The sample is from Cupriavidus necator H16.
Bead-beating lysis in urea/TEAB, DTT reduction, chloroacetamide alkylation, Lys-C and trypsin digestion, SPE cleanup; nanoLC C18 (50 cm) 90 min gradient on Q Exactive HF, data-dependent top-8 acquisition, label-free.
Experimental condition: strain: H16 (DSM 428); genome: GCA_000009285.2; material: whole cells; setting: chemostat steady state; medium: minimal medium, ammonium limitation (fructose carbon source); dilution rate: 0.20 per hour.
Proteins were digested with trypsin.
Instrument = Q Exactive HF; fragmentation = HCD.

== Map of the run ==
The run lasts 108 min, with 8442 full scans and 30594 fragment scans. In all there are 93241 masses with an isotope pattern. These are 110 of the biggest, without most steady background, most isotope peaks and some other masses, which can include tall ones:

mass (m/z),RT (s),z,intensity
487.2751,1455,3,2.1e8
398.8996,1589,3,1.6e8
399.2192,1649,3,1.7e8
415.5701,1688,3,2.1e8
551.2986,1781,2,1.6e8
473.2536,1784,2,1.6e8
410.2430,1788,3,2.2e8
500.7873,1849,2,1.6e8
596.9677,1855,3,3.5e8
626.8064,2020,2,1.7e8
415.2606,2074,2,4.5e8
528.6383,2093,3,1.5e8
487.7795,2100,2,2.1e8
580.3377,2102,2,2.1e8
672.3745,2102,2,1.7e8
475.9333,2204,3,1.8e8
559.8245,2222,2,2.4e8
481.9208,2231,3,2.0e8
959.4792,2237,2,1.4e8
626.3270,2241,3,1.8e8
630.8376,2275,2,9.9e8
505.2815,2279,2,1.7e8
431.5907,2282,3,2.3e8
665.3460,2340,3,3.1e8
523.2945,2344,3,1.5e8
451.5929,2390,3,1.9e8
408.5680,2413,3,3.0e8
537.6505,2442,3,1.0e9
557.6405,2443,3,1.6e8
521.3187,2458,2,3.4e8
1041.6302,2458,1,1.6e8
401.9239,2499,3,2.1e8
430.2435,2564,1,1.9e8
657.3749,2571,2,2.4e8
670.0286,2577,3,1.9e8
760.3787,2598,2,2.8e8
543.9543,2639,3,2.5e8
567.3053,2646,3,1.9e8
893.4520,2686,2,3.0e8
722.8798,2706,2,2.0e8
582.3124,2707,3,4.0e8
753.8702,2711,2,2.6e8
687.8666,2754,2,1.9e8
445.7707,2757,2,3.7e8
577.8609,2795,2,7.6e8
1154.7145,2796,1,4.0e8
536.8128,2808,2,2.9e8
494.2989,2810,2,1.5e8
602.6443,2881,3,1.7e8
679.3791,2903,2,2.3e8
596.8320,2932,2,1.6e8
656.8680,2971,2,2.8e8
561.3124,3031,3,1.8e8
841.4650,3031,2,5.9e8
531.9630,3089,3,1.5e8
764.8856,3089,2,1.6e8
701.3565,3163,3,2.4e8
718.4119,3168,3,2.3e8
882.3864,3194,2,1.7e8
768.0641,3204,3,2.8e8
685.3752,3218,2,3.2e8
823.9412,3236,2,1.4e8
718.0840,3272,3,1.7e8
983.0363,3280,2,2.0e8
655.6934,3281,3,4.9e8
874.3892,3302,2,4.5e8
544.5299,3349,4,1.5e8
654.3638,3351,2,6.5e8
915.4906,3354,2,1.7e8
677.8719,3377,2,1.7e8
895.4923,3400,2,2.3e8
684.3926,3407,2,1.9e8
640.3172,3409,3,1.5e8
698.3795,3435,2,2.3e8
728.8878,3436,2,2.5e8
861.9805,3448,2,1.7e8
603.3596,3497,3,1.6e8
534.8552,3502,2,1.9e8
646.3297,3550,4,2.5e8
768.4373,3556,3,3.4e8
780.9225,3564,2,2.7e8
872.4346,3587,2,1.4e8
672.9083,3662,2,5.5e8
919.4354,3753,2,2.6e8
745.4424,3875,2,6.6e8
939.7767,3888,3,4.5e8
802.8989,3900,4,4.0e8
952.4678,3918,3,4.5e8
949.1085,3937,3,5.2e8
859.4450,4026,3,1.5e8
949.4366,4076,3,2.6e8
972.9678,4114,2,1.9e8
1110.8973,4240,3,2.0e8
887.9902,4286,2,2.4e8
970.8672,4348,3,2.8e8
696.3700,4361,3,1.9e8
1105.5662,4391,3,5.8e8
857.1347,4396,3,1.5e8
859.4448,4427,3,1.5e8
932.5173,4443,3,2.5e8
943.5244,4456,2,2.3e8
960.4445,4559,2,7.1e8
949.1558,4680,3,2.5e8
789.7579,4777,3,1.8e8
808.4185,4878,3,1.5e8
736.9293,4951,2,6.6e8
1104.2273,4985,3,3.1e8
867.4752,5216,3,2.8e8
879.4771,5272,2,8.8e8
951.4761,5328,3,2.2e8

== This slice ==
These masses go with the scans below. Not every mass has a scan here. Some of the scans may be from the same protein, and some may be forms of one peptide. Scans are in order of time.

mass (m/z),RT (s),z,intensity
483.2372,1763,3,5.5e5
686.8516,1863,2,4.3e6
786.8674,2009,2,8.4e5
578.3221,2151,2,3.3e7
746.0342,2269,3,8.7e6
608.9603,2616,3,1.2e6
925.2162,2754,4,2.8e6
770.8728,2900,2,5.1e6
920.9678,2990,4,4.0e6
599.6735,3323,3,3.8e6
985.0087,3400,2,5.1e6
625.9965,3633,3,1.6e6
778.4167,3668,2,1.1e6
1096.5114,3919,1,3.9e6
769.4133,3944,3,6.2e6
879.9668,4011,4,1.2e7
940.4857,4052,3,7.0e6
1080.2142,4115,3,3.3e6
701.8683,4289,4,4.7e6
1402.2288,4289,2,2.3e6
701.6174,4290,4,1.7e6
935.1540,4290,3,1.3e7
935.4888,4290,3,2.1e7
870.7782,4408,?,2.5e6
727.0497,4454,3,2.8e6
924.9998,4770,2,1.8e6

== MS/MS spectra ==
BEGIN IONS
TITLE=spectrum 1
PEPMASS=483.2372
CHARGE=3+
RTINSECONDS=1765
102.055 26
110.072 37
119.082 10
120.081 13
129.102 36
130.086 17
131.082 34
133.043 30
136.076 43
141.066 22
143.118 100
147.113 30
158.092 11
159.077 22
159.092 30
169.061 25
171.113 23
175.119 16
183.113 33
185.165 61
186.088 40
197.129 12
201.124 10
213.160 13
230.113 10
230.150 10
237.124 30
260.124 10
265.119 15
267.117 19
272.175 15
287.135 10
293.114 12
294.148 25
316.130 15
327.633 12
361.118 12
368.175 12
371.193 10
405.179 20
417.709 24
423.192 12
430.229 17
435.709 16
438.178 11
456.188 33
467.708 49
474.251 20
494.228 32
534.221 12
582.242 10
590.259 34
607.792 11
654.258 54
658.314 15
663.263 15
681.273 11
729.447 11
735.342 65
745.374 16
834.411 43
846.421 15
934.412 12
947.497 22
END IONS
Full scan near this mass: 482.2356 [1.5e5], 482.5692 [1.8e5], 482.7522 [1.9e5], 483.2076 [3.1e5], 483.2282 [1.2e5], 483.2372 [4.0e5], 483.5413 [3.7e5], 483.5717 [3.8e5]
Suggested sequence: ANEWLVSNHYSK
Confidence: firm
Protein: ABC transporter permease (H16_A2257, Q0K9G7)
Interpreted peaks: 102.06 E immonium; 110.07 H immonium; 129.10 y1-H2O; 130.09 y1-NH3; 136.08 Y immonium; 147.11 y1; 158.09 a2; 159.09 W immonium; 169.06 b2-NH3; 186.09 b2; 287.14 a3; 368.18 y6++; 417.71 y7++; 474.25 y8++; 735.34 y6; 834.41 y7; 947.50 y8
Looks chimeric with: SATYEEIC[+57.0215]AEM[+15.9949]K (3+), giving 159.08 b2; 260.12 b3; 294.15 y2; 423.19 y3; 494.23 y4; 654.26 y5; 681.27 b6

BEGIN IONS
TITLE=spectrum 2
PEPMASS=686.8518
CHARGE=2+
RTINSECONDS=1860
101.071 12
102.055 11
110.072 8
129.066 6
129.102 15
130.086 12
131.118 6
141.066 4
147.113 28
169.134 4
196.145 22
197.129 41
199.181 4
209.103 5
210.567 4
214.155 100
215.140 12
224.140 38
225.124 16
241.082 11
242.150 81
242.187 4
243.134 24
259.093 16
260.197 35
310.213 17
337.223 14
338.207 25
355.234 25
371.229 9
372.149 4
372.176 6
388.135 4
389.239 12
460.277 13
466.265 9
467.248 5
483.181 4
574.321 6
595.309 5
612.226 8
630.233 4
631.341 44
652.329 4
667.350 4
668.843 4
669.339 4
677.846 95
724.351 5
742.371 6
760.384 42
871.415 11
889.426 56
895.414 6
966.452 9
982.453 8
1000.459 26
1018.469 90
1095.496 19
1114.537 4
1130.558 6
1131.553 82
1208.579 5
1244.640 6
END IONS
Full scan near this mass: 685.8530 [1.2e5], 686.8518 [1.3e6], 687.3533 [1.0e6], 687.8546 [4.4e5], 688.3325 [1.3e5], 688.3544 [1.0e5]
Suggested sequence: QLIEEEGNAELK
Confidence: firm
Protein: Putative iron-sulfur cluster insertion protein ErpA (erpA, Q0KED6)
Interpreted peaks: 101.07 a1; 102.06 E immonium; 129.10 y1-H2O; 130.09 y1-NH3; 147.11 y1; 214.16 a2; 215.14 IE-CO internal; 224.14 b2-H2O; 225.12 b2-NH3; 241.08 EE-H2O internal; 242.15 b2; 242.19 y2-H2O; 243.13 IE internal; 259.09 EE internal; 260.20 y2; 337.22 b3-H2O; 338.21 b3-NH3; 355.23 b3; 371.23 y3-H2O; 372.15 EGNA internal; 372.18 IEE internal; 388.14 EEE internal; 389.24 y3; 460.28 y4; 466.27 b4-H2O; 467.25 b4-NH3; 574.32 y5; 595.31 b5-H2O; 631.34 y6; 677.85 parent-H2O++; 724.35 b6-H2O; 760.38 y7; 871.42 y8-H2O; 889.43 y8; 895.41 b8-H2O; 966.45 b9-H2O; 1000.46 y9-H2O; 1018.47 y9; 1095.50 b10-H2O; 1114.54 y10-NH3; 1131.55 y10; 1208.58 b11-H2O; 1244.64 y11

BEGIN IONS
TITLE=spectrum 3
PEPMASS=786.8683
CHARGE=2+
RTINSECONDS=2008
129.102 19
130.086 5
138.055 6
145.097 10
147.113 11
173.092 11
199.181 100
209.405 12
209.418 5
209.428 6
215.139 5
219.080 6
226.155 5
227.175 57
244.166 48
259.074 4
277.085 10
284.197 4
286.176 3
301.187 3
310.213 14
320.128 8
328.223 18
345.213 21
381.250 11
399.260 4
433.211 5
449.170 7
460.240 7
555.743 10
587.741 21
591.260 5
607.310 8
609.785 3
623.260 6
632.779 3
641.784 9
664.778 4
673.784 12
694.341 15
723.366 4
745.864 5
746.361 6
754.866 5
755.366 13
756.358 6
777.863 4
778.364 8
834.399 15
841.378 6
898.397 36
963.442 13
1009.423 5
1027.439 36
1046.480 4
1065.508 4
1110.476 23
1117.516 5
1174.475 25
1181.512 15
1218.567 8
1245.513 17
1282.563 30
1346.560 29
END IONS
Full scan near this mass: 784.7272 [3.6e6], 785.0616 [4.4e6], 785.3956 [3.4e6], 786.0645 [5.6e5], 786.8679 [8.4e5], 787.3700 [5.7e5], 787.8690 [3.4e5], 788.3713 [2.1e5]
Suggested sequence: LITAM[+15.9949]EGM[+15.9949]SFDTPK
Confidence: firm
Protein: ABC transporter permease (H16_A2257, Q0K9G7)
Interpreted peaks: 129.10 y1-H2O; 130.09 y1-NH3; 145.10 TA-CO internal; 147.11 y1; 173.09 TA internal; 199.18 a2; 215.14 IT internal; 219.08 AM[+15.9949] internal; 226.16 y2-H2O; 227.18 b2; 244.17 y2; 259.07 M[+15.9949]E-H2O internal; 277.09 M[+15.9949]E internal; 286.18 ITA internal; 310.21 b3-H2O; 320.13 TAM[+15.9949] internal; 328.22 b3; 345.21 y3; 381.25 b4-H2O; 399.26 b4; 433.21 ITAM[+15.9949] internal; 449.17 TAM[+15.9949]E internal; 460.24 y4; 555.74 y10-CH4SO++; 587.74 y10++; 591.26 y11-CH4SO++; 607.31 y5; 623.26 y11++; 641.78 y12-CH4SO++; 664.78 y12-H2O++; 673.78 y12++; 694.34 y6; 754.87 parent-CH4SO++; 777.86 parent-H2O++; 778.36 parent-H2O++ isotope; 834.40 y8-CH4SO; 841.38 y7; 898.40 y8; 963.44 y9-CH4SO; 1009.42 y9-H2O; 1027.44 y9; 1110.48 y10-CH4SO; 1174.48 y10; 1181.51 y11-CH4SO; 1245.51 y11; 1282.56 y12-CH4SO; 1346.56 y12

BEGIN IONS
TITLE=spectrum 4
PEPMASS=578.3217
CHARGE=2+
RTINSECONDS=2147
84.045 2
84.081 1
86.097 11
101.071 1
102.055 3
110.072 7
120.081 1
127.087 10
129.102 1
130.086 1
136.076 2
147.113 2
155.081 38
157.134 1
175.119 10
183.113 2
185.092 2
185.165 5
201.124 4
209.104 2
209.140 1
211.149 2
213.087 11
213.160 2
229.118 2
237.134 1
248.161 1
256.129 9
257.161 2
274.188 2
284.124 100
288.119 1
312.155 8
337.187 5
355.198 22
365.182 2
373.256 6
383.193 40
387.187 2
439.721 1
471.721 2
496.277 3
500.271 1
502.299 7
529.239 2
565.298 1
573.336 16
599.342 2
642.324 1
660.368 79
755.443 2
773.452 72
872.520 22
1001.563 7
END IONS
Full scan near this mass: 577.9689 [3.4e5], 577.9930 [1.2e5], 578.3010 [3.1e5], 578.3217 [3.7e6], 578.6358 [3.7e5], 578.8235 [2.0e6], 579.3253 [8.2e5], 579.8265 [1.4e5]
Suggested sequence: VTGEVPADVLR
Confidence: tentative
Protein: Long-chain fatty acid--CoA ligase (fadD1, Q7WWU3), if the peptide is right
Interpreted peaks: 84.05 E-H2O immonium; 86.10 L/I immonium; 102.06 E immonium; 175.12 y1; 183.11 b2-H2O; 201.12 b2; 387.19 b4; 502.30 y4; 565.30 b6-H2O; 573.34 y5

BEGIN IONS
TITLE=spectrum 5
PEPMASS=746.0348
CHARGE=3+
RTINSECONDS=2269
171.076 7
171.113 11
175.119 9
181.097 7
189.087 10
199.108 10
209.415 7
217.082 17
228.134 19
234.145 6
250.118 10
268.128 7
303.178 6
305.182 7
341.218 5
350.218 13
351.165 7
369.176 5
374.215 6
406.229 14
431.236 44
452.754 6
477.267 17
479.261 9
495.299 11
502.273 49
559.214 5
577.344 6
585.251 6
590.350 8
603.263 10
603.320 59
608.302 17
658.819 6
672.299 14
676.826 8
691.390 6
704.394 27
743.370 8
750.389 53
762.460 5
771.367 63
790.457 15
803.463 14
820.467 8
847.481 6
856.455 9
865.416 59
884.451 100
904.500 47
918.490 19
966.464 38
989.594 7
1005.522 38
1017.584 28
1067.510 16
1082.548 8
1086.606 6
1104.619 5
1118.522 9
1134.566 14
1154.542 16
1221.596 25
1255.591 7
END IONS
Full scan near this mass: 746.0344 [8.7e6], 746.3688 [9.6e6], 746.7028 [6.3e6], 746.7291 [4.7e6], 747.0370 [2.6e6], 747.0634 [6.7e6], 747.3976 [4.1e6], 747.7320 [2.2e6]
Suggested sequence: IVHEEYLPTSTTDFTAGAQR
Confidence: firm
Protein: ABC transporter permease (H16_A2257, Q0K9G7)
Interpreted peaks: 171.08 TS-H2O internal; 171.11 PT-CO internal; 175.12 y1; 181.10 PT-H2O internal; 189.09 TS internal; 199.11 PT internal; 217.08 TD internal; 303.18 y2; 350.22 b3; 374.22 y3; 431.24 y4; 479.26 b4; 502.27 y5; 559.21 HEEY internal; 603.26 PTSTTD internal; 603.32 y6; 608.30 b5; 676.83 y13++; 743.37 a6; 750.39 y7; 771.37 b6; 856.46 a7; 865.42 y8; 884.45 b7; 966.46 y9; 1067.51 y10; 1082.55 b9; 1154.54 y11; 1255.59 y12
Looks chimeric with: VQIVHGGVGGISESDVNLATASK (3+), giving 228.13 b2; 234.15 y2; 305.18 y3; 341.22 b3; 406.23 y4; 477.27 y5; 577.34 b5; 590.35 y6; 691.39 b7; 704.39 y7; 790.46 b8; 803.46 y8; 847.48 b9; 904.50 b10; 918.49 y9; 1005.52 y10; 1017.58 b11; 1104.62 b12; 1134.57 y11; 1221.60 y12

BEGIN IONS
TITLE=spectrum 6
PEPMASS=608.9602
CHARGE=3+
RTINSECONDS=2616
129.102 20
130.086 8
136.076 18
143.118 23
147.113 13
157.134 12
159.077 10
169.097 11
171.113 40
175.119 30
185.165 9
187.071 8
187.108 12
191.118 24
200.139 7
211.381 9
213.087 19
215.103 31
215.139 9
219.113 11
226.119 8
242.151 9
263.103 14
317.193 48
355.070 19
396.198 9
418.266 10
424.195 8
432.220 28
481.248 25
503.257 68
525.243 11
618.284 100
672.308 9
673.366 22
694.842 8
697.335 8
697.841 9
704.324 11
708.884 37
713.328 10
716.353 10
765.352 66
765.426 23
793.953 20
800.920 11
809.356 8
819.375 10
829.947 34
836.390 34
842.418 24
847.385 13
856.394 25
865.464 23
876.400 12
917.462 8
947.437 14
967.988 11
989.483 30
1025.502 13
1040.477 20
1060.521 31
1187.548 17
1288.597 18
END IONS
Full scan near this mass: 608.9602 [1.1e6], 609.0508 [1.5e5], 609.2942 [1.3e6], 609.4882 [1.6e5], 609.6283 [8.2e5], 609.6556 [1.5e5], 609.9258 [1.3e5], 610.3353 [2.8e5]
Suggested sequence: IGASAHTFGFAFDADAAR
Confidence: firm
Protein: Aminodeoxychorismate synthase component I (pabB, Q0K759)
Interpreted peaks: 143.12 a2; 159.08 AS internal; 171.11 b2; 175.12 y1; 187.07 DA internal; 191.12 FA-CO internal; 219.11 FA internal; 242.15 b3; 263.10 FD internal; 317.19 y3; 432.22 y4; 503.26 y5; 618.28 y6; 697.34 b14++; 697.84 b14++ isotope; 704.32 y13-H2O++; 713.33 y13++; 765.35 y7; 836.39 y8; 842.42 b9; 847.39 y17-H2O++; 856.39 y17++; 989.48 b10; 1040.48 y10; 1060.52 b11; 1187.55 y11; 1288.60 y12

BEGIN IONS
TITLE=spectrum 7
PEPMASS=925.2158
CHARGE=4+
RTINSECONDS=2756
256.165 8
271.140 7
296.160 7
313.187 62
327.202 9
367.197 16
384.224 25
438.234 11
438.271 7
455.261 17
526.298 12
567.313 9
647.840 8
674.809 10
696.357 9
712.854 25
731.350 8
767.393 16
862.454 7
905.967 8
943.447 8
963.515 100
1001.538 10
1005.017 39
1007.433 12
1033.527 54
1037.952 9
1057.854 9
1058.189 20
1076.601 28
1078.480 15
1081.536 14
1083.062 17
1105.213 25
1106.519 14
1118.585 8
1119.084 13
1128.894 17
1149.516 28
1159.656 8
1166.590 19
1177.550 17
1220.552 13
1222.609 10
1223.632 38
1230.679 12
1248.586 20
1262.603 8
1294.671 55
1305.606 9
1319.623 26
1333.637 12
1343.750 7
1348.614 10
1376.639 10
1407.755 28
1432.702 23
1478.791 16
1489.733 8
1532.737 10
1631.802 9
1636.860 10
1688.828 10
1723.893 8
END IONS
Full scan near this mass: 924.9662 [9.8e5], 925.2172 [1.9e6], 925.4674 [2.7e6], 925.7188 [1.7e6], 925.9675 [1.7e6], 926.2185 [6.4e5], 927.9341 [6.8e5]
Suggested sequence: AQLAAAYSDDRADIAVGPTSSGTALAM[+15.9949]LPVAEEYKK as its M+1 isotope
Confidence: firm
Protein: ABC transporter permease (H16_A2257, Q0K9G7)
Interpreted peaks: 256.17 LAA internal; 296.16 b3-NH3; 313.19 b3; 327.20 LAAA internal; 367.20 b4-NH3; 384.22 b4; 438.23 b5-NH3; 438.27 y3; 455.26 b5; 526.30 b6; 567.31 y4; 647.84 y11++; 674.81 b13++; 696.36 y5; 731.35 b14++; 767.39 y6; 862.45 y16++; 905.97 y17++; 963.52 y8; 1005.02 y19++; 1033.53 y20++; 1057.85 y30+++; 1058.19 y30+++ isotope; 1076.60 y9; 1081.54 y31+++; 1083.06 y21++; 1105.21 y32+++; 1118.59 y22++; 1119.08 y22++ isotope; 1128.89 y33+++; 1166.59 y34+++; 1223.63 y10; 1230.68 y11-CH4SO; 1294.67 y11; 1343.75 y12-CH4SO; 1348.61 b13; 1407.76 y12; 1478.79 y13; 1532.74 b15; 1631.80 b16; 1636.86 y15; 1688.83 b17; 1723.89 y16

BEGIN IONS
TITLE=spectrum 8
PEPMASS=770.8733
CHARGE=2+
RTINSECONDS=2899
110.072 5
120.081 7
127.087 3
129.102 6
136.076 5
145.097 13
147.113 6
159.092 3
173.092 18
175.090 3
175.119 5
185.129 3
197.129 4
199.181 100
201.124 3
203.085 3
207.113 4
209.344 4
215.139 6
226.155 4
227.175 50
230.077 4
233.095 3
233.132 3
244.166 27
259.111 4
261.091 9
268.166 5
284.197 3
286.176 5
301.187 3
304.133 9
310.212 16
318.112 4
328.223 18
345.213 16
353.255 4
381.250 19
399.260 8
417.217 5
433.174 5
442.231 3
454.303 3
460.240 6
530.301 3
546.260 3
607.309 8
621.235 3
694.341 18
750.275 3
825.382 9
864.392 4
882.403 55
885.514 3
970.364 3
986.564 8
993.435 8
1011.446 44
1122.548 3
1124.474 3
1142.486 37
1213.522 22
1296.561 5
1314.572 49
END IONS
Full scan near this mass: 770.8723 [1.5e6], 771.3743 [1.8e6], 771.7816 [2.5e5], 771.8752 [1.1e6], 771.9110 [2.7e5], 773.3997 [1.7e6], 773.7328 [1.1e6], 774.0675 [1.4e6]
Against scan 3, this peptide measures about 31.99 Da lighter. Shared peaks include that scan's b3, b4, y1, y2, y3, y4, y5 and y6. Moved by the same mass: scan 3's y10 to 1142.49, y11 to 1213.52, y12 to 1314.57.
Suggested sequence: LITAMEGMSFDTPK
Confidence: firm
Protein: ABC transporter permease (H16_A2257, Q0K9G7)
Interpreted peaks: 120.08 F immonium; 129.10 y1-H2O; 145.10 TA-CO internal; 147.11 y1; 173.09 TA internal; 175.09 AM-CO internal; 197.13 IT-H2O internal; 199.18 a2; 203.09 AM internal; 215.14 IT internal; 226.16 y2-H2O; 227.18 b2; 233.10 ME-CO internal; 244.17 y2; 261.09 ME internal; 268.17 ITA-H2O internal; 286.18 ITA internal; 304.13 TAM internal; 310.21 b3-H2O; 318.11 MEG internal; 328.22 b3; 345.21 y3; 381.25 b4-H2O; 399.26 b4; 417.22 ITAM internal; 433.17 TAME internal; 442.23 y4-H2O; 460.24 y4; 530.30 b5; 607.31 y5; 694.34 y6; 825.38 y7; 864.39 y8-H2O; 882.40 y8; 993.44 y9-H2O; 1011.45 y9; 1124.47 y10-H2O; 1142.49 y10; 1213.52 y11; 1296.56 y12-H2O; 1314.57 y12

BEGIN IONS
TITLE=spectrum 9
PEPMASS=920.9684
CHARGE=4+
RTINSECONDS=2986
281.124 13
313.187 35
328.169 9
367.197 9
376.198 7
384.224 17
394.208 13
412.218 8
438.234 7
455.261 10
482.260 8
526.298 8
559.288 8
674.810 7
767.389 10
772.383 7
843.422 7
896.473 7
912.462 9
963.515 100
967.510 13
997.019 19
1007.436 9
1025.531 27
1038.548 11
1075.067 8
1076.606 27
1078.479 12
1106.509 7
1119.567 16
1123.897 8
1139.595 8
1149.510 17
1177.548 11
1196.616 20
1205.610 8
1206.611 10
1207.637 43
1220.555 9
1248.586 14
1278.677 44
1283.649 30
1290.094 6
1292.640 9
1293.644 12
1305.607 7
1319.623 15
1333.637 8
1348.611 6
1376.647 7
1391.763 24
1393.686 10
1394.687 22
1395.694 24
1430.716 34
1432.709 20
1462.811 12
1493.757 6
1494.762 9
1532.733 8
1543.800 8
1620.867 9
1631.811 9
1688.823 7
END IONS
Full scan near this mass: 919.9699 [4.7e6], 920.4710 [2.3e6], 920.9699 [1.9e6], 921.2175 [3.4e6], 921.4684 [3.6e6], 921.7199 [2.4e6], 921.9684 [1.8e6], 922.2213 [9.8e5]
Suggested sequence: AQLAAAYSDDRADIAVGPTSSGTALAMLPVAEEYKK
Confidence: good
Protein: ABC transporter permease (H16_A2257, Q0K9G7)
Interpreted peaks: 313.19 b3; 367.20 b4-NH3; 384.22 b4; 438.23 b5-NH3; 455.26 b5; 482.26 y8++; 526.30 b6; 674.81 b13++; 767.39 y6; 963.52 y8; 997.02 y19++; 1025.53 y20++; 1075.07 y21++; 1076.61 y9; 1207.64 y10; 1278.68 y11; 1348.61 b13; 1391.76 y12; 1532.73 b15; 1620.87 y15; 1631.81 b16; 1688.82 b17

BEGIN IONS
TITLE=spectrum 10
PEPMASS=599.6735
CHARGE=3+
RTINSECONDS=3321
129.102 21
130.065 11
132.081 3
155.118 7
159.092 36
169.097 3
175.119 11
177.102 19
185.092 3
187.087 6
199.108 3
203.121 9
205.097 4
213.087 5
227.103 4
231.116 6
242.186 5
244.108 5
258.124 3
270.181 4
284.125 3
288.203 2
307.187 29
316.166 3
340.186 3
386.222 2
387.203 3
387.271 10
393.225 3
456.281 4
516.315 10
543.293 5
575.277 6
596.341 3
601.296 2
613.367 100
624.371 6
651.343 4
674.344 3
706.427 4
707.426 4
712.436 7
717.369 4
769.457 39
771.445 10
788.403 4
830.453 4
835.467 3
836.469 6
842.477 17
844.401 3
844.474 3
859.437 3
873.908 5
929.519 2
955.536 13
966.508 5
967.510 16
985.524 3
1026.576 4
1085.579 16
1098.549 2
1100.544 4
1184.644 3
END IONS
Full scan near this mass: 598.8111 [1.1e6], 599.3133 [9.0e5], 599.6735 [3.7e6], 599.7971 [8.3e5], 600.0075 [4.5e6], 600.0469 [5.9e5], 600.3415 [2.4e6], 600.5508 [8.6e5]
Suggested sequence: IKVDPAFAWGVPELVR
Confidence: firm
Protein: ABC transporter permease (H16_A2257, Q0K9G7)
Interpreted peaks: 159.09 W immonium; 169.10 PA internal; 175.12 y1; 185.09 DP-CO internal; 199.11 PE-CO internal; 213.09 DP internal; 227.10 PE internal; 242.19 b2; 244.11 WG internal; 258.12 AW internal; 284.13 DPA internal; 307.19 y5++; 316.17 PAF internal; 340.19 PEL internal; 386.22 b7++; 387.20 PAFA internal; 387.27 y3; 456.28 b4; 516.32 y4; 543.29 b10++; 596.34 y5-NH3; 613.37 y5; 624.37 b6; 712.44 y6; 769.46 y7; 771.45 b7; 842.48 b8; 955.54 y8; 1026.58 y9; 1085.58 b10; 1184.64 b11

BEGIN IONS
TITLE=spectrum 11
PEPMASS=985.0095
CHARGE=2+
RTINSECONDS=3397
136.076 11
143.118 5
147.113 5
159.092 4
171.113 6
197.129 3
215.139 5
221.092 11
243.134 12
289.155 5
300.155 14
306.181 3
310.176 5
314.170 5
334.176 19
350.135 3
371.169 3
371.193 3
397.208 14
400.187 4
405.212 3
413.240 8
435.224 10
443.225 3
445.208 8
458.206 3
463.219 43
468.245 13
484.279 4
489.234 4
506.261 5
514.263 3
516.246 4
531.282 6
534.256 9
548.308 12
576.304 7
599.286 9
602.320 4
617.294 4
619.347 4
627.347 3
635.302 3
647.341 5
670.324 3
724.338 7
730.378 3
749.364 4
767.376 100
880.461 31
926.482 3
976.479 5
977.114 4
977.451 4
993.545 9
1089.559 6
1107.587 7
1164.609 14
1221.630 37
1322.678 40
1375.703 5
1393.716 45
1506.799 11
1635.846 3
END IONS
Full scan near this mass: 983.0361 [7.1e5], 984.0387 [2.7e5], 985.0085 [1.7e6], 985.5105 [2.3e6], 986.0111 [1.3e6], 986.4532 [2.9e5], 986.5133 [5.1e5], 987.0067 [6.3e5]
Suggested sequence: YGIEIATGGNILPAMASYK
Confidence: firm
Protein: ABC transporter permease (H16_A2257, Q0K9G7)
Interpreted peaks: 136.08 Y immonium; 143.12 GI-CO internal; 147.11 y1; 171.11 GI internal; 215.14 IE-CO internal; 221.09 b2; 243.13 IE internal; 300.16 GIE internal; 306.18 a3; 310.18 y2; 314.17 EIA internal; 334.18 b3; 397.21 y3; 413.24 GIEI internal; 435.22 a4; 445.21 b4-H2O; 458.21 PAMAS internal; 463.22 b4; 468.25 y4; 548.31 a5; 576.30 b5; 599.29 y5; 619.35 a6; 647.34 b6; 670.32 y6; 730.38 b7-H2O; 749.36 y7-H2O; 767.38 y7; 880.46 y8; 976.48 b10; 993.55 y9; 1089.56 b11; 1107.59 y10; 1164.61 y11; 1221.63 y12; 1322.68 y13; 1375.70 y14-H2O; 1393.72 y14; 1506.80 y15; 1635.85 y16

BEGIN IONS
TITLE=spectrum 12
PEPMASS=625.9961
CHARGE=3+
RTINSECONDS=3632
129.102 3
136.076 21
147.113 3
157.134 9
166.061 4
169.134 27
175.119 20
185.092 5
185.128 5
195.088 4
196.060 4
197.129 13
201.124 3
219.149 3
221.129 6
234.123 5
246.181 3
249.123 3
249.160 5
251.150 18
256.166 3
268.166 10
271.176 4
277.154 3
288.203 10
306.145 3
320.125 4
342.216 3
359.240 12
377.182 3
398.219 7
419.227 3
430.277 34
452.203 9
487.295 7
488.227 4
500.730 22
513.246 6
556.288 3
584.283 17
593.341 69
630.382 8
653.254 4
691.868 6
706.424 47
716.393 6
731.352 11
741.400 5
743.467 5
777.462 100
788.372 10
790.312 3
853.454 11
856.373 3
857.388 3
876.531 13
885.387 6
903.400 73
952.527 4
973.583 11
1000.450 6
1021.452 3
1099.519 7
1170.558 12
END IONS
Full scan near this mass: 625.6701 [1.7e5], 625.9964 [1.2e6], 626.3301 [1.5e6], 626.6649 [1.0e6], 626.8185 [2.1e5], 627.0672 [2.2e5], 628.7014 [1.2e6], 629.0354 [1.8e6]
Suggested sequence: LHFDAFGDPVALYAALR
Confidence: firm
Protein: Aminodeoxychorismate synthase component I (pabB, Q0K759)
Interpreted peaks: 136.08 Y immonium; 157.13 AL-CO internal; 169.13 PV-CO internal; 175.12 y1; 185.13 AL internal; 197.13 PV internal; 249.16 LY-CO internal; 251.15 b2; 256.17 AAL internal; 268.17 PVA internal; 271.18 y2-NH3; 277.15 LY internal; 288.20 y2; 306.15 YAA internal; 320.13 FGD internal; 342.22 y3-NH3; 359.24 y3; 398.22 b3; 419.23 ALYA internal; 430.28 y4; 452.20 b8++; 487.30 y9++; 500.73 b9++; 513.25 b4; 556.29 a5; 584.28 b5; 593.34 y5; 706.42 y6; 731.35 b6; 777.46 y7; 788.37 b7; 876.53 y8; 885.39 b8-H2O; 903.40 b8; 973.58 y9; 1000.45 b9; 1099.52 b10; 1170.56 b11

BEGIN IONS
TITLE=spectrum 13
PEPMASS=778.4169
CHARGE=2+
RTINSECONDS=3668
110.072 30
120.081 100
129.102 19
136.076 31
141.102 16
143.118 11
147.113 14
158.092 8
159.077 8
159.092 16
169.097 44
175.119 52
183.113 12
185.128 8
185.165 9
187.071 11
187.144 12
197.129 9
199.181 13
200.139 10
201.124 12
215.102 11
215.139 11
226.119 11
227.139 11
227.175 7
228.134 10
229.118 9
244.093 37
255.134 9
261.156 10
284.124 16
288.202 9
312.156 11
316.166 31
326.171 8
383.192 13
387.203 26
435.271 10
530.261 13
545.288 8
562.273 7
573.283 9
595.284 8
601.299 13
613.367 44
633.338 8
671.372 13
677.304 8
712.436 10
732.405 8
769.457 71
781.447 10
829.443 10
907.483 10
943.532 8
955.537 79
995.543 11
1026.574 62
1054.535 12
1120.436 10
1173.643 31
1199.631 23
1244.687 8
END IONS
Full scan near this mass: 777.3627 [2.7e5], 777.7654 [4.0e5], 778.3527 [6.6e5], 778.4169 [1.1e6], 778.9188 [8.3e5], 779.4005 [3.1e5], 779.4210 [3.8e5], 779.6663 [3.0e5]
Relative to scan 10, the neutral mass is about 241.18 Da lighter. Shared peaks include scan 10's y1, y5, y6, y7, y8 and y9. Shifted by that mass: scan 10's b4 to 215.10 (b2 here), b6 to 383.19 (b4 here), b7 to 530.26 (b5 here), b8 to 601.30 (b6 here).
Suggested sequence: VDPAFAWGVPELVR
Confidence: firm
Protein: ABC transporter permease (H16_A2257, Q0K9G7)
Interpreted peaks: 120.08 F immonium; 141.10 PA-CO internal; 158.09 y1-NH3; 159.09 W immonium; 169.10 PA internal; 175.12 y1; 197.13 VP internal; 215.10 b2; 284.12 DPA internal; 312.16 b3; 316.17 PAF internal; 326.17 VPE internal; 383.19 b4; 387.20 PAFA internal; 530.26 b5; 573.28 PAFAW internal; 601.30 b6; 613.37 y5; 671.37 y12++; 712.44 y6; 769.46 y7; 955.54 y8; 1026.57 y9; 1173.64 y10; 1244.69 y11

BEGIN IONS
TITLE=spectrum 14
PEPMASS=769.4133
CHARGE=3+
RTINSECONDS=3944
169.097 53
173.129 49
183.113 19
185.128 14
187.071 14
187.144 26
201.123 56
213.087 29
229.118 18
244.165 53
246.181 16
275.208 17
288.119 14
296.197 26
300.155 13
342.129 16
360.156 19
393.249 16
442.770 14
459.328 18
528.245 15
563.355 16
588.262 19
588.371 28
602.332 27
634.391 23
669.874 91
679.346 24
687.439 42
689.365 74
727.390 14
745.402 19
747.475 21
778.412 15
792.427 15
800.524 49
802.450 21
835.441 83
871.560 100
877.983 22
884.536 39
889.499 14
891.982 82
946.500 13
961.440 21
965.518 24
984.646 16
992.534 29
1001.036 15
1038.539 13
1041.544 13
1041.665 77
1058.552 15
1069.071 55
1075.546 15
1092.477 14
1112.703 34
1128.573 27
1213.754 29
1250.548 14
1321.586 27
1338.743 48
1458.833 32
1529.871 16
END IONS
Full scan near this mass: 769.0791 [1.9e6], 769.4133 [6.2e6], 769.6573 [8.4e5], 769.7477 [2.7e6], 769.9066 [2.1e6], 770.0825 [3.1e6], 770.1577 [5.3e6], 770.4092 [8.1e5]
Suggested sequence: APPDFFTAGGMTAGIALVEALKK as its M+1 isotope
Confidence: firm
Protein: ABC transporter permease (H16_A2257, Q0K9G7)
Interpreted peaks: 169.10 b2; 275.21 y2; 300.16 VEA internal; 360.16 PDF internal; 459.33 y4; 528.25 b5; 588.37 y5; 687.44 y6; 745.40 y22+++; 800.52 y7; 871.56 y8; 889.50 y18++; 961.44 b10; 984.65 y9; 1041.67 y10; 1069.07 y21++; 1092.48 b11; 1112.70 y11; 1213.75 y12; 1321.59 b14; 1458.83 y15; 1529.87 y16

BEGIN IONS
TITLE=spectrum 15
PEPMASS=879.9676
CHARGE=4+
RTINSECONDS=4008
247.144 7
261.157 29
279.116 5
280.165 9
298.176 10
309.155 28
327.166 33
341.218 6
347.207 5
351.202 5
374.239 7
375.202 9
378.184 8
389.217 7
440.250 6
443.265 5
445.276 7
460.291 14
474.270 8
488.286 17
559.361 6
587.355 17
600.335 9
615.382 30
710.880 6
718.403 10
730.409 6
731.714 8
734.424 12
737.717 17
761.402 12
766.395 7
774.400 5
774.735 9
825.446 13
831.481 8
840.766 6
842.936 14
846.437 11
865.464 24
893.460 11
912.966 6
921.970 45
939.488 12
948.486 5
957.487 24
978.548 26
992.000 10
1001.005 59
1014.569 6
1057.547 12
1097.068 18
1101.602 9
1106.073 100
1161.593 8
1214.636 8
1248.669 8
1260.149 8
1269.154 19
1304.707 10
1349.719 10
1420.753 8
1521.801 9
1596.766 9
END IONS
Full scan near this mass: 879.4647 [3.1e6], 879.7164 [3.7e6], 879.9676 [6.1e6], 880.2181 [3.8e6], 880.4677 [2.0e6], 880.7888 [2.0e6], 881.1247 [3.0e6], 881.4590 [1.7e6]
Suggested sequence: LFAGVVFMLPTQPLSAGTYTATFSGARN[+0.9840]GIAINK as its M+2 isotope
Confidence: good
Protein: SCP domain-containing protein (PHG342, Q7WX00)
Interpreted peaks: 247.14 VF internal; 261.16 b2; 279.12 FM internal; 280.17 PLS-H2O internal; 298.18 PLS internal; 309.16 PTQ-H2O internal; 327.17 PTQ internal; 374.24 y3; 375.20 FAGV internal; 378.18 VFM internal; 389.22 b4; 440.25 LPTQ internal; 445.28 y4; 460.29 a5; 488.29 b5; 559.36 a6; 587.36 b6; 615.38 y6; 710.88 y14++; 730.41 y7; 734.42 b7; 737.72 y22+++; 761.40 y15++; 842.94 y16++; 846.44 y25+++; 865.46 b8; 893.46 y17++; 912.97 y18-H2O++; 921.97 y18++; 948.49 y19-H2O++; 957.49 y19++; 978.55 b9; 992.00 y20-H2O++; 1001.01 y20++; 1014.57 y10; 1057.55 y21++; 1097.07 y22-H2O++; 1101.60 y11; 1106.07 y22++; 1161.59 y23-NH3++; 1248.67 y12; 1260.15 y25-H2O++; 1269.15 y25++; 1304.71 b12; 1349.72 y13; 1420.75 y14; 1521.80 y15

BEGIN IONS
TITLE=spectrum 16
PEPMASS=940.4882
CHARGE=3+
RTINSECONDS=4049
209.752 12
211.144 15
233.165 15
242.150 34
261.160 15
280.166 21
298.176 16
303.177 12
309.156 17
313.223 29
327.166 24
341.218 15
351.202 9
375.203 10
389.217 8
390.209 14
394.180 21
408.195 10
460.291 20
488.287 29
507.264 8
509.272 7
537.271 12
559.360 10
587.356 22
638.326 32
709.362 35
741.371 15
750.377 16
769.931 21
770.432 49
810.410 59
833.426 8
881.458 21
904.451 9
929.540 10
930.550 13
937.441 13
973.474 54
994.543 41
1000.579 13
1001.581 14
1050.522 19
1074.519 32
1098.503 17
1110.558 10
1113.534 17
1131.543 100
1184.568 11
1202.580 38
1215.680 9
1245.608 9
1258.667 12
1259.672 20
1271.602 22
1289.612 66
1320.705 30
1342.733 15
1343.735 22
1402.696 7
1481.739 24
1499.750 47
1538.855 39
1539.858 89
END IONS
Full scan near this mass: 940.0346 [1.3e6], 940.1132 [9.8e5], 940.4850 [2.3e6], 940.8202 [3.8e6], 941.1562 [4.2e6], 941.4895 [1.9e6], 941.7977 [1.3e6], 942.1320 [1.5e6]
Suggested sequence: LFAGVVFM[+15.9949]LPTQPLSAGTYTATFSGAR
Confidence: firm
Protein: SCP domain-containing protein (PHG342, Q7WX00)
Interpreted peaks: 211.14 LP internal; 233.17 a2; 261.16 b2; 280.17 PLS-H2O internal; 298.18 PLS internal; 303.18 y3; 309.16 PTQ-H2O internal; 327.17 PTQ internal; 375.20 FAGV internal; 389.22 b4; 390.21 y4; 394.18 VFM[+15.9949] internal; 408.20 FM[+15.9949]L internal; 460.29 a5; 488.29 b5; 507.26 VFM[+15.9949]L internal; 559.36 a6; 587.36 b6; 638.33 y6; 709.36 y7; 741.37 y15-H2O++; 750.38 y15++; 810.41 y8; 881.46 b8; 904.45 y18-H2O++; 930.55 b9-CH4SO; 973.47 y9; 994.54 b9; 1074.52 y10; 1113.53 y11-H2O; 1131.54 y11; 1184.57 y12-H2O; 1202.58 y12; 1271.60 y13-H2O; 1289.61 y13; 1320.71 b12; 1402.70 y14; 1481.74 y15-H2O; 1499.75 y15

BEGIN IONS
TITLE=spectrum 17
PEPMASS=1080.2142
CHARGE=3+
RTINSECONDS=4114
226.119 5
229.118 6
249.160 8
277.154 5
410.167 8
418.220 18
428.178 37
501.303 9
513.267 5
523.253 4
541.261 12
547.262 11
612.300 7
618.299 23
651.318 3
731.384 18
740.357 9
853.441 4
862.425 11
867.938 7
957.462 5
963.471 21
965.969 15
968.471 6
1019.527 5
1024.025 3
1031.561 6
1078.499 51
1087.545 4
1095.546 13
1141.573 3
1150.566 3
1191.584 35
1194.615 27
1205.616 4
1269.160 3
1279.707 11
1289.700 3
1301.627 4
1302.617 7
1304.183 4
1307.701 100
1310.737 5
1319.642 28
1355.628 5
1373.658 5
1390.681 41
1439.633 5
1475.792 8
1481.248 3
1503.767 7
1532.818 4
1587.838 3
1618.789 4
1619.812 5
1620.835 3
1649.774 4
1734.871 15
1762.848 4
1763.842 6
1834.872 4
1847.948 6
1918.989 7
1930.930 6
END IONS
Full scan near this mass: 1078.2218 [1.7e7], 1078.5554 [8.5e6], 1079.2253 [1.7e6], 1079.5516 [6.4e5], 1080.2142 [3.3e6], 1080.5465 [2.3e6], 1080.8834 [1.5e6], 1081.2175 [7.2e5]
Suggested sequence: LYTGFIREDVLPAGSDIAQLDTMLAEGWR as its M+1 isotope
Confidence: firm
Protein: Aminodeoxychorismate synthase component I (pabB, Q0K759)
Interpreted peaks: 226.12 PAG internal; 229.12 DI internal; 249.16 a2; 277.15 b2; 418.22 y3; 428.18 PAGSD internal; 541.26 PAGSDI internal; 547.26 y4; 618.30 y5; 651.32 y11-H2O++; 731.38 y6; 862.43 y7; 867.94 b16++; 957.46 y18-NH3++; 963.47 y8; 965.97 y18++; 1024.03 b19++; 1078.50 y9; 1095.55 b9; 1191.58 y10; 1194.62 b10; 1279.71 a11; 1289.70 b11-H2O; 1301.63 y11-H2O; 1302.62 y11-NH3; 1307.70 b11; 1319.64 y11; 1373.66 y12-NH3; 1390.68 y12; 1475.79 b13; 1481.25 y27++; 1503.77 y13; 1532.82 b14; 1618.79 y14; 1734.87 b16; 1762.85 y16; 1763.84 y16 isotope; 1847.95 b17; 1918.99 b18; 1930.93 y18

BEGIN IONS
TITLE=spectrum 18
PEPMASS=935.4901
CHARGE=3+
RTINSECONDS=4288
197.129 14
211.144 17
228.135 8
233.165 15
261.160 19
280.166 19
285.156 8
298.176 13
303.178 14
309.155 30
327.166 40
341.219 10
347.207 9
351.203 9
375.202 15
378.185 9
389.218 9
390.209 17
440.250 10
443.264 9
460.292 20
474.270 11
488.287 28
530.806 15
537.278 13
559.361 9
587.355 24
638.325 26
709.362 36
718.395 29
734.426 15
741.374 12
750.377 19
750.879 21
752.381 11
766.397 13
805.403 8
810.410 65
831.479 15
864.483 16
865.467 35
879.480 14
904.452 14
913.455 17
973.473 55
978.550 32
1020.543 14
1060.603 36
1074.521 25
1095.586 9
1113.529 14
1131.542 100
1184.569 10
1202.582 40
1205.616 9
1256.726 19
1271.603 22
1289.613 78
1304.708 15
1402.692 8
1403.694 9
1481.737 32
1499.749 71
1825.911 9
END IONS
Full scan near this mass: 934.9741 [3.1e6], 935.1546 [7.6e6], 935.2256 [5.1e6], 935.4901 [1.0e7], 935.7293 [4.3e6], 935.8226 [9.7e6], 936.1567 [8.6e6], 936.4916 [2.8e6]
Suggested sequence: LFAGVVFMLPTQPLSAGTYTATFSGAR as its M+1 isotope
Confidence: firm
Protein: SCP domain-containing protein (PHG342, Q7WX00)
Interpreted peaks: 211.14 LP internal; 228.14 AGV internal; 233.17 a2; 261.16 b2; 280.17 PLS-H2O internal; 298.18 PLS internal; 303.18 y3; 309.16 PTQ-H2O internal; 327.17 PTQ internal; 375.20 FAGV internal; 378.19 VFM internal; 389.22 b4; 390.21 y4; 440.25 LPTQ internal; 460.29 a5; 488.29 b5; 537.28 y5; 559.36 a6; 587.36 b6; 638.33 y6; 709.36 y7; 734.43 b7; 741.37 y15-H2O++; 750.38 y15++; 750.88 y15++ isotope; 805.40 y16-H2O++; 810.41 y8; 865.47 b8; 904.45 y18-H2O++; 913.46 y18++; 973.47 y9; 978.55 b9; 1074.52 y10; 1113.53 y11-H2O; 1131.54 y11; 1184.57 y12-H2O; 1202.58 y12; 1271.60 y13-H2O; 1289.61 y13; 1304.71 b12; 1402.69 y14; 1403.69 y14 isotope; 1481.74 y15-H2O; 1499.75 y15; 1825.91 y18

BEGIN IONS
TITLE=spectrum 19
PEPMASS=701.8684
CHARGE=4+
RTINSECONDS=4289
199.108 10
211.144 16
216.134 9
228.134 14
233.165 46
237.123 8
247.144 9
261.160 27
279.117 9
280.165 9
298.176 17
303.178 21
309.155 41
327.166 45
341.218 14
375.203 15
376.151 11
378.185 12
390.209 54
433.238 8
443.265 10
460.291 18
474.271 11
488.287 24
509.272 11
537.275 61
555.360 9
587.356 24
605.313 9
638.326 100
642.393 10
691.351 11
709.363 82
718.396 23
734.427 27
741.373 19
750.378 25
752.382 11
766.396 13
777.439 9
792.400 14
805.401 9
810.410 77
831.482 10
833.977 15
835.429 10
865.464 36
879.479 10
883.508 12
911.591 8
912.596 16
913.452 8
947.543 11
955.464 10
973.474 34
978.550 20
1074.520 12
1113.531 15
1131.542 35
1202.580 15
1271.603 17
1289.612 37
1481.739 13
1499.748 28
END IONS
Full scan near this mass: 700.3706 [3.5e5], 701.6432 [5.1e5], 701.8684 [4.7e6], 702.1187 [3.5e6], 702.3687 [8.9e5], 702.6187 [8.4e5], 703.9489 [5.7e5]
Suggested sequence: LFAGVVFMLPTQPLSAGTYTATFSGAR as its M+1 isotope
Confidence: firm
Protein: SCP domain-containing protein (PHG342, Q7WX00)
Interpreted peaks: 199.11 PT internal; 211.14 LP internal; 228.13 AGV internal; 233.17 a2; 247.14 VF internal; 261.16 b2; 279.12 FM internal; 280.17 PLS-H2O internal; 298.18 PLS internal; 303.18 y3; 309.16 PTQ-H2O internal; 327.17 PTQ internal; 375.20 FAGV internal; 378.19 VFM internal; 390.21 y4; 460.29 a5; 488.29 b5; 537.28 y5; 587.36 b6; 638.33 y6; 691.35 y7-H2O; 709.36 y7; 734.43 b7; 741.37 y15-H2O++; 750.38 y15++; 792.40 y8-H2O; 805.40 y16-H2O++; 810.41 y8; 865.46 b8; 913.45 y18++; 955.46 y9-H2O; 973.47 y9; 978.55 b9; 1074.52 y10; 1113.53 y11-H2O; 1131.54 y11; 1202.58 y12; 1271.60 y13-H2O; 1289.61 y13; 1481.74 y15-H2O; 1499.75 y15

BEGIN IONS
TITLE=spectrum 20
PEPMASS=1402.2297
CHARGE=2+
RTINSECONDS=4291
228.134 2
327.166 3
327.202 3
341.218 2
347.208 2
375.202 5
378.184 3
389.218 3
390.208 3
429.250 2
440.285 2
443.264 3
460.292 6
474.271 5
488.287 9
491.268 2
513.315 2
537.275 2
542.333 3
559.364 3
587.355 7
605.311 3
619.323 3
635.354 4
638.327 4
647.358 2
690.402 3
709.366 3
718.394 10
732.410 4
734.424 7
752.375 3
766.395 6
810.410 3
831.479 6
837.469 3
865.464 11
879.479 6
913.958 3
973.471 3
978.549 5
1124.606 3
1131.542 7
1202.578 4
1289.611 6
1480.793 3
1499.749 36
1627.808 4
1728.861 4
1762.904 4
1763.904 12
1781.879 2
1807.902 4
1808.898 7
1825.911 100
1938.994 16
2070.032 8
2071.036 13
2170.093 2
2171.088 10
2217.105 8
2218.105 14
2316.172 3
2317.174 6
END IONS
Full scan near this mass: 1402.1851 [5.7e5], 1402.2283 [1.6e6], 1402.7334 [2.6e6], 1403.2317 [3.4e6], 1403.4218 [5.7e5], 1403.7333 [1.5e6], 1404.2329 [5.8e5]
Against scan 16, this peptide measures about 16.00 Da lighter. Recurring here: that scan's y6, y7, y8, y9, y11, y12, y13 and y15. Moved by the same mass: that scan's b8 to 865.46, b9 to 978.55.
Suggested sequence: LFAGVVFMLPTQPLSAGTYTATFSGAR
Confidence: firm
Protein: SCP domain-containing protein (PHG342, Q7WX00)
Interpreted peaks: 228.13 AGV internal; 327.17 PTQ internal; 327.20 AGVV internal; 375.20 FAGV internal; 378.18 VFM internal; 389.22 b4; 390.21 y4; 460.29 a5; 488.29 b5; 491.27 VFML internal; 537.28 y5; 559.36 a6; 587.36 b6; 638.33 y6; 709.37 y7; 734.42 b7; 810.41 y8; 837.47 a8; 865.46 b8; 973.47 y9; 978.55 b9; 1131.54 y11; 1202.58 y12; 1289.61 y13; 1499.75 y15; 1627.81 y16; 1728.86 y17; 1807.90 y18-H2O; 1808.90 y18-H2O isotope; 1825.91 y18; 1938.99 y19; 2070.03 y20; 2071.04 y20 isotope; 2217.11 y21; 2218.11 y21 isotope; 2316.17 y22; 2317.17 y22 isotope

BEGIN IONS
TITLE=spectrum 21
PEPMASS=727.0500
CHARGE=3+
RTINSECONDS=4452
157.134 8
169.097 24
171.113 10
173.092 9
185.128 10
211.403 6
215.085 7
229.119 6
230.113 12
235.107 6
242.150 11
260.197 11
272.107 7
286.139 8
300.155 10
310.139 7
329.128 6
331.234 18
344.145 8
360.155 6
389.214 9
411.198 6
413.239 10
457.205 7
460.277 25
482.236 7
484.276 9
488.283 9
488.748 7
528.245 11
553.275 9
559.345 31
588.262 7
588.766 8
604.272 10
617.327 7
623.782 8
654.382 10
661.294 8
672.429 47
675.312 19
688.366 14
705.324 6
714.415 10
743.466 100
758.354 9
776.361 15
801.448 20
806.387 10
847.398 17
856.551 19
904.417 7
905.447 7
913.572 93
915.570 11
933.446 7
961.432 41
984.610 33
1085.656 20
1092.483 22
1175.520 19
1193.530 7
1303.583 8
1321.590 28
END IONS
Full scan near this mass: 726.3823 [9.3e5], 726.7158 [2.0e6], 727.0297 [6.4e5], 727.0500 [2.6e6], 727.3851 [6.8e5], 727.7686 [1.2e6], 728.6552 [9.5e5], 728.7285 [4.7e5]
Suggested sequence: APPDFFTAGGMTAGIALVEALK as its M+2 isotope
Confidence: firm
Protein: ABC transporter permease (H16_A2257, Q0K9G7)
Interpreted peaks: 157.13 IA-CO internal; 169.10 b2; 171.11 GI internal; 173.09 TA internal; 185.13 IA internal; 229.12 VE internal; 230.11 TAG internal; 242.15 AGI internal; 260.20 y2; 300.16 VEA internal; 310.14 PPD internal; 331.23 y3; 360.16 PDF internal; 413.24 ALVE internal; 457.21 PPDF internal; 460.28 y4; 528.25 b5; 559.35 y5; 604.27 PPDFF internal; 672.43 y6; 675.31 b6; 705.32 PPDFFT internal; 743.47 y7; 758.35 b7-H2O; 776.36 b7; 847.40 b8; 856.55 y8; 904.42 b9; 913.57 y9; 984.61 y10; 1085.66 y11; 1092.48 b11; 1175.52 b12-H2O; 1193.53 b12; 1303.58 b14-H2O; 1321.59 b14

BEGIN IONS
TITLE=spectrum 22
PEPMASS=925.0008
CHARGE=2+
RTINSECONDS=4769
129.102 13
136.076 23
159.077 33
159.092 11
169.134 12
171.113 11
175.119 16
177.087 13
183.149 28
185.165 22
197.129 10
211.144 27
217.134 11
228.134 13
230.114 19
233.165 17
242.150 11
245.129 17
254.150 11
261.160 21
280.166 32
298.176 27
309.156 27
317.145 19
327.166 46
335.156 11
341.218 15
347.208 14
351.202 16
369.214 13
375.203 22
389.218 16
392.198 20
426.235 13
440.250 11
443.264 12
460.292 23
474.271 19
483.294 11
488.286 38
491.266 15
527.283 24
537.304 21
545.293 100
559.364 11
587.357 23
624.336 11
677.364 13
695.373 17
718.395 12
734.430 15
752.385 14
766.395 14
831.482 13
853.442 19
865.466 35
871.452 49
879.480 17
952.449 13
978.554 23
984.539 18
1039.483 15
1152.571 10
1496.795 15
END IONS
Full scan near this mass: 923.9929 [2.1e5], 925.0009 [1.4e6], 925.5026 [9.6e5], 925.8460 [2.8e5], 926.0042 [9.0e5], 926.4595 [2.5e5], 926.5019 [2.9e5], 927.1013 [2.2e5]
Against scan 20, this peptide measures about 954.46 Da lighter. The peaks in common include that scan's b4, b5, b6, b7, b8 and b9. Moved by the same mass: that scan's y11 to 177.09 (y2 here), y13 to 335.16 (y4 here), y15 to 545.29 (y6 here), y18 to 871.45 (y9 here), y19 to 984.54 (y10 here).
Suggested sequence: LFAGVVFMLPTQPLSAGT
Confidence: firm
Protein: SCP domain-containing protein (PHG342, Q7WX00)
Interpreted peaks: 159.08 y2-H2O; 177.09 y2; 228.13 AGV internal; 230.11 y3-H2O; 233.17 a2; 261.16 b2; 280.17 PLS-H2O internal; 298.18 PLS internal; 309.16 PTQ-H2O internal; 317.15 y4-H2O; 327.17 PTQ internal; 335.16 y4; 369.21 PLSA internal; 375.20 FAGV internal; 389.22 b4; 392.20 FML internal; 426.24 QPLS internal; 440.25 LPTQ internal; 460.29 a5; 488.29 b5; 491.27 VFML internal; 527.28 y6-H2O; 537.30 PTQPL internal; 545.29 y6; 559.36 a6; 587.36 b6; 624.34 PTQPLS internal; 734.43 b7; 853.44 y9-H2O; 865.47 b8; 871.45 y9; 978.55 b9; 984.54 y10

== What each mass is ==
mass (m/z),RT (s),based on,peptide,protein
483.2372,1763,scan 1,ANEWLVSNHYSK,ABC transporter permease (Q0K9G7)
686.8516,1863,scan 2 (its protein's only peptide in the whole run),QLIEEEGNAELK,erpA (rests on one peptide)
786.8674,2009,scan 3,LITAM[+15.9949]EGM[+15.9949]SFDTPK,ABC transporter permease (Q0K9G7)
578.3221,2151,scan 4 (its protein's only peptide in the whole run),VTGEVPADVLR (uncertain),"fadD1, if the peptide is right (rests on one peptide)"
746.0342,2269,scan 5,IVHEEYLPTSTTDFTAGAQR,ABC transporter permease (Q0K9G7)
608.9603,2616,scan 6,IGASAHTFGFAFDADAAR,pabB
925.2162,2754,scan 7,AQLAAAYSDDRADIAVGPTSSGTALAM[+15.9949]LPVAEEYKK as its M+1 isotope,ABC transporter permease (Q0K9G7)
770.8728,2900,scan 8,LITAMEGMSFDTPK,ABC transporter permease (Q0K9G7)
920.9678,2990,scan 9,AQLAAAYSDDRADIAVGPTSSGTALAMLPVAEEYKK,ABC transporter permease (Q0K9G7)
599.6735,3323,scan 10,IKVDPAFAWGVPELVR,ABC transporter permease (Q0K9G7)
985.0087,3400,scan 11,YGIEIATGGNILPAMASYK,ABC transporter permease (Q0K9G7)
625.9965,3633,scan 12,LHFDAFGDPVALYAALR,pabB
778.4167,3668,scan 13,VDPAFAWGVPELVR,ABC transporter permease (Q0K9G7)
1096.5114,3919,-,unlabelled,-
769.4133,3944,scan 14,APPDFFTAGGMTAGIALVEALKK as its M+1 isotope,ABC transporter permease (Q0K9G7)
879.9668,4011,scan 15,LFAGVVFMLPTQPLSAGTYTATFSGARN[+0.9840]GIAINK as its M+2 isotope,PHG342
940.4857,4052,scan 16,LFAGVVFM[+15.9949]LPTQPLSAGTYTATFSGAR,PHG342
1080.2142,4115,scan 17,LYTGFIREDVLPAGSDIAQLDTMLAEGWR as its M+1 isotope,pabB
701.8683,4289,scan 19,LFAGVVFMLPTQPLSAGTYTATFSGAR as its M+1 isotope,PHG342
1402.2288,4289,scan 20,LFAGVVFMLPTQPLSAGTYTATFSGAR,PHG342
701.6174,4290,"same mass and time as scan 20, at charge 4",LFAGVVFMLPTQPLSAGTYTATFSGAR,PHG342
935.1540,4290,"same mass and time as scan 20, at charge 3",LFAGVVFMLPTQPLSAGTYTATFSGAR,PHG342
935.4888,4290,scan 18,LFAGVVFMLPTQPLSAGTYTATFSGAR as its M+1 isotope,PHG342
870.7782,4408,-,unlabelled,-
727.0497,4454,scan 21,APPDFFTAGGMTAGIALVEALK as its M+2 isotope,ABC transporter permease (Q0K9G7)
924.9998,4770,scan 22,LFAGVVFMLPTQPLSAGT,PHG342

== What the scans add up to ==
- Scans 1, 3, 5, 7, 8, 9, 10, 11, 13, 14 and 21: 9 peptides of ABC transporter permease (H16_A2257, Q0K9G7). These scans cover residues 86-121, 193-212, 247-265, 285-296, 299-321, 331-344 and 365-380 of its 395 residues.
- Scans 6, 12 and 17: 3 peptides of Aminodeoxychorismate synthase component I (pabB, Q0K759). These scans cover residues 48-76, 179-195 and 452-469 of its 642 residues.
- Scans 15, 16, 18, 19, 20 and 22: 3 peptides of SCP domain-containing protein (PHG342, Q7WX00). These scans cover residues 321-354 of its 361 residues.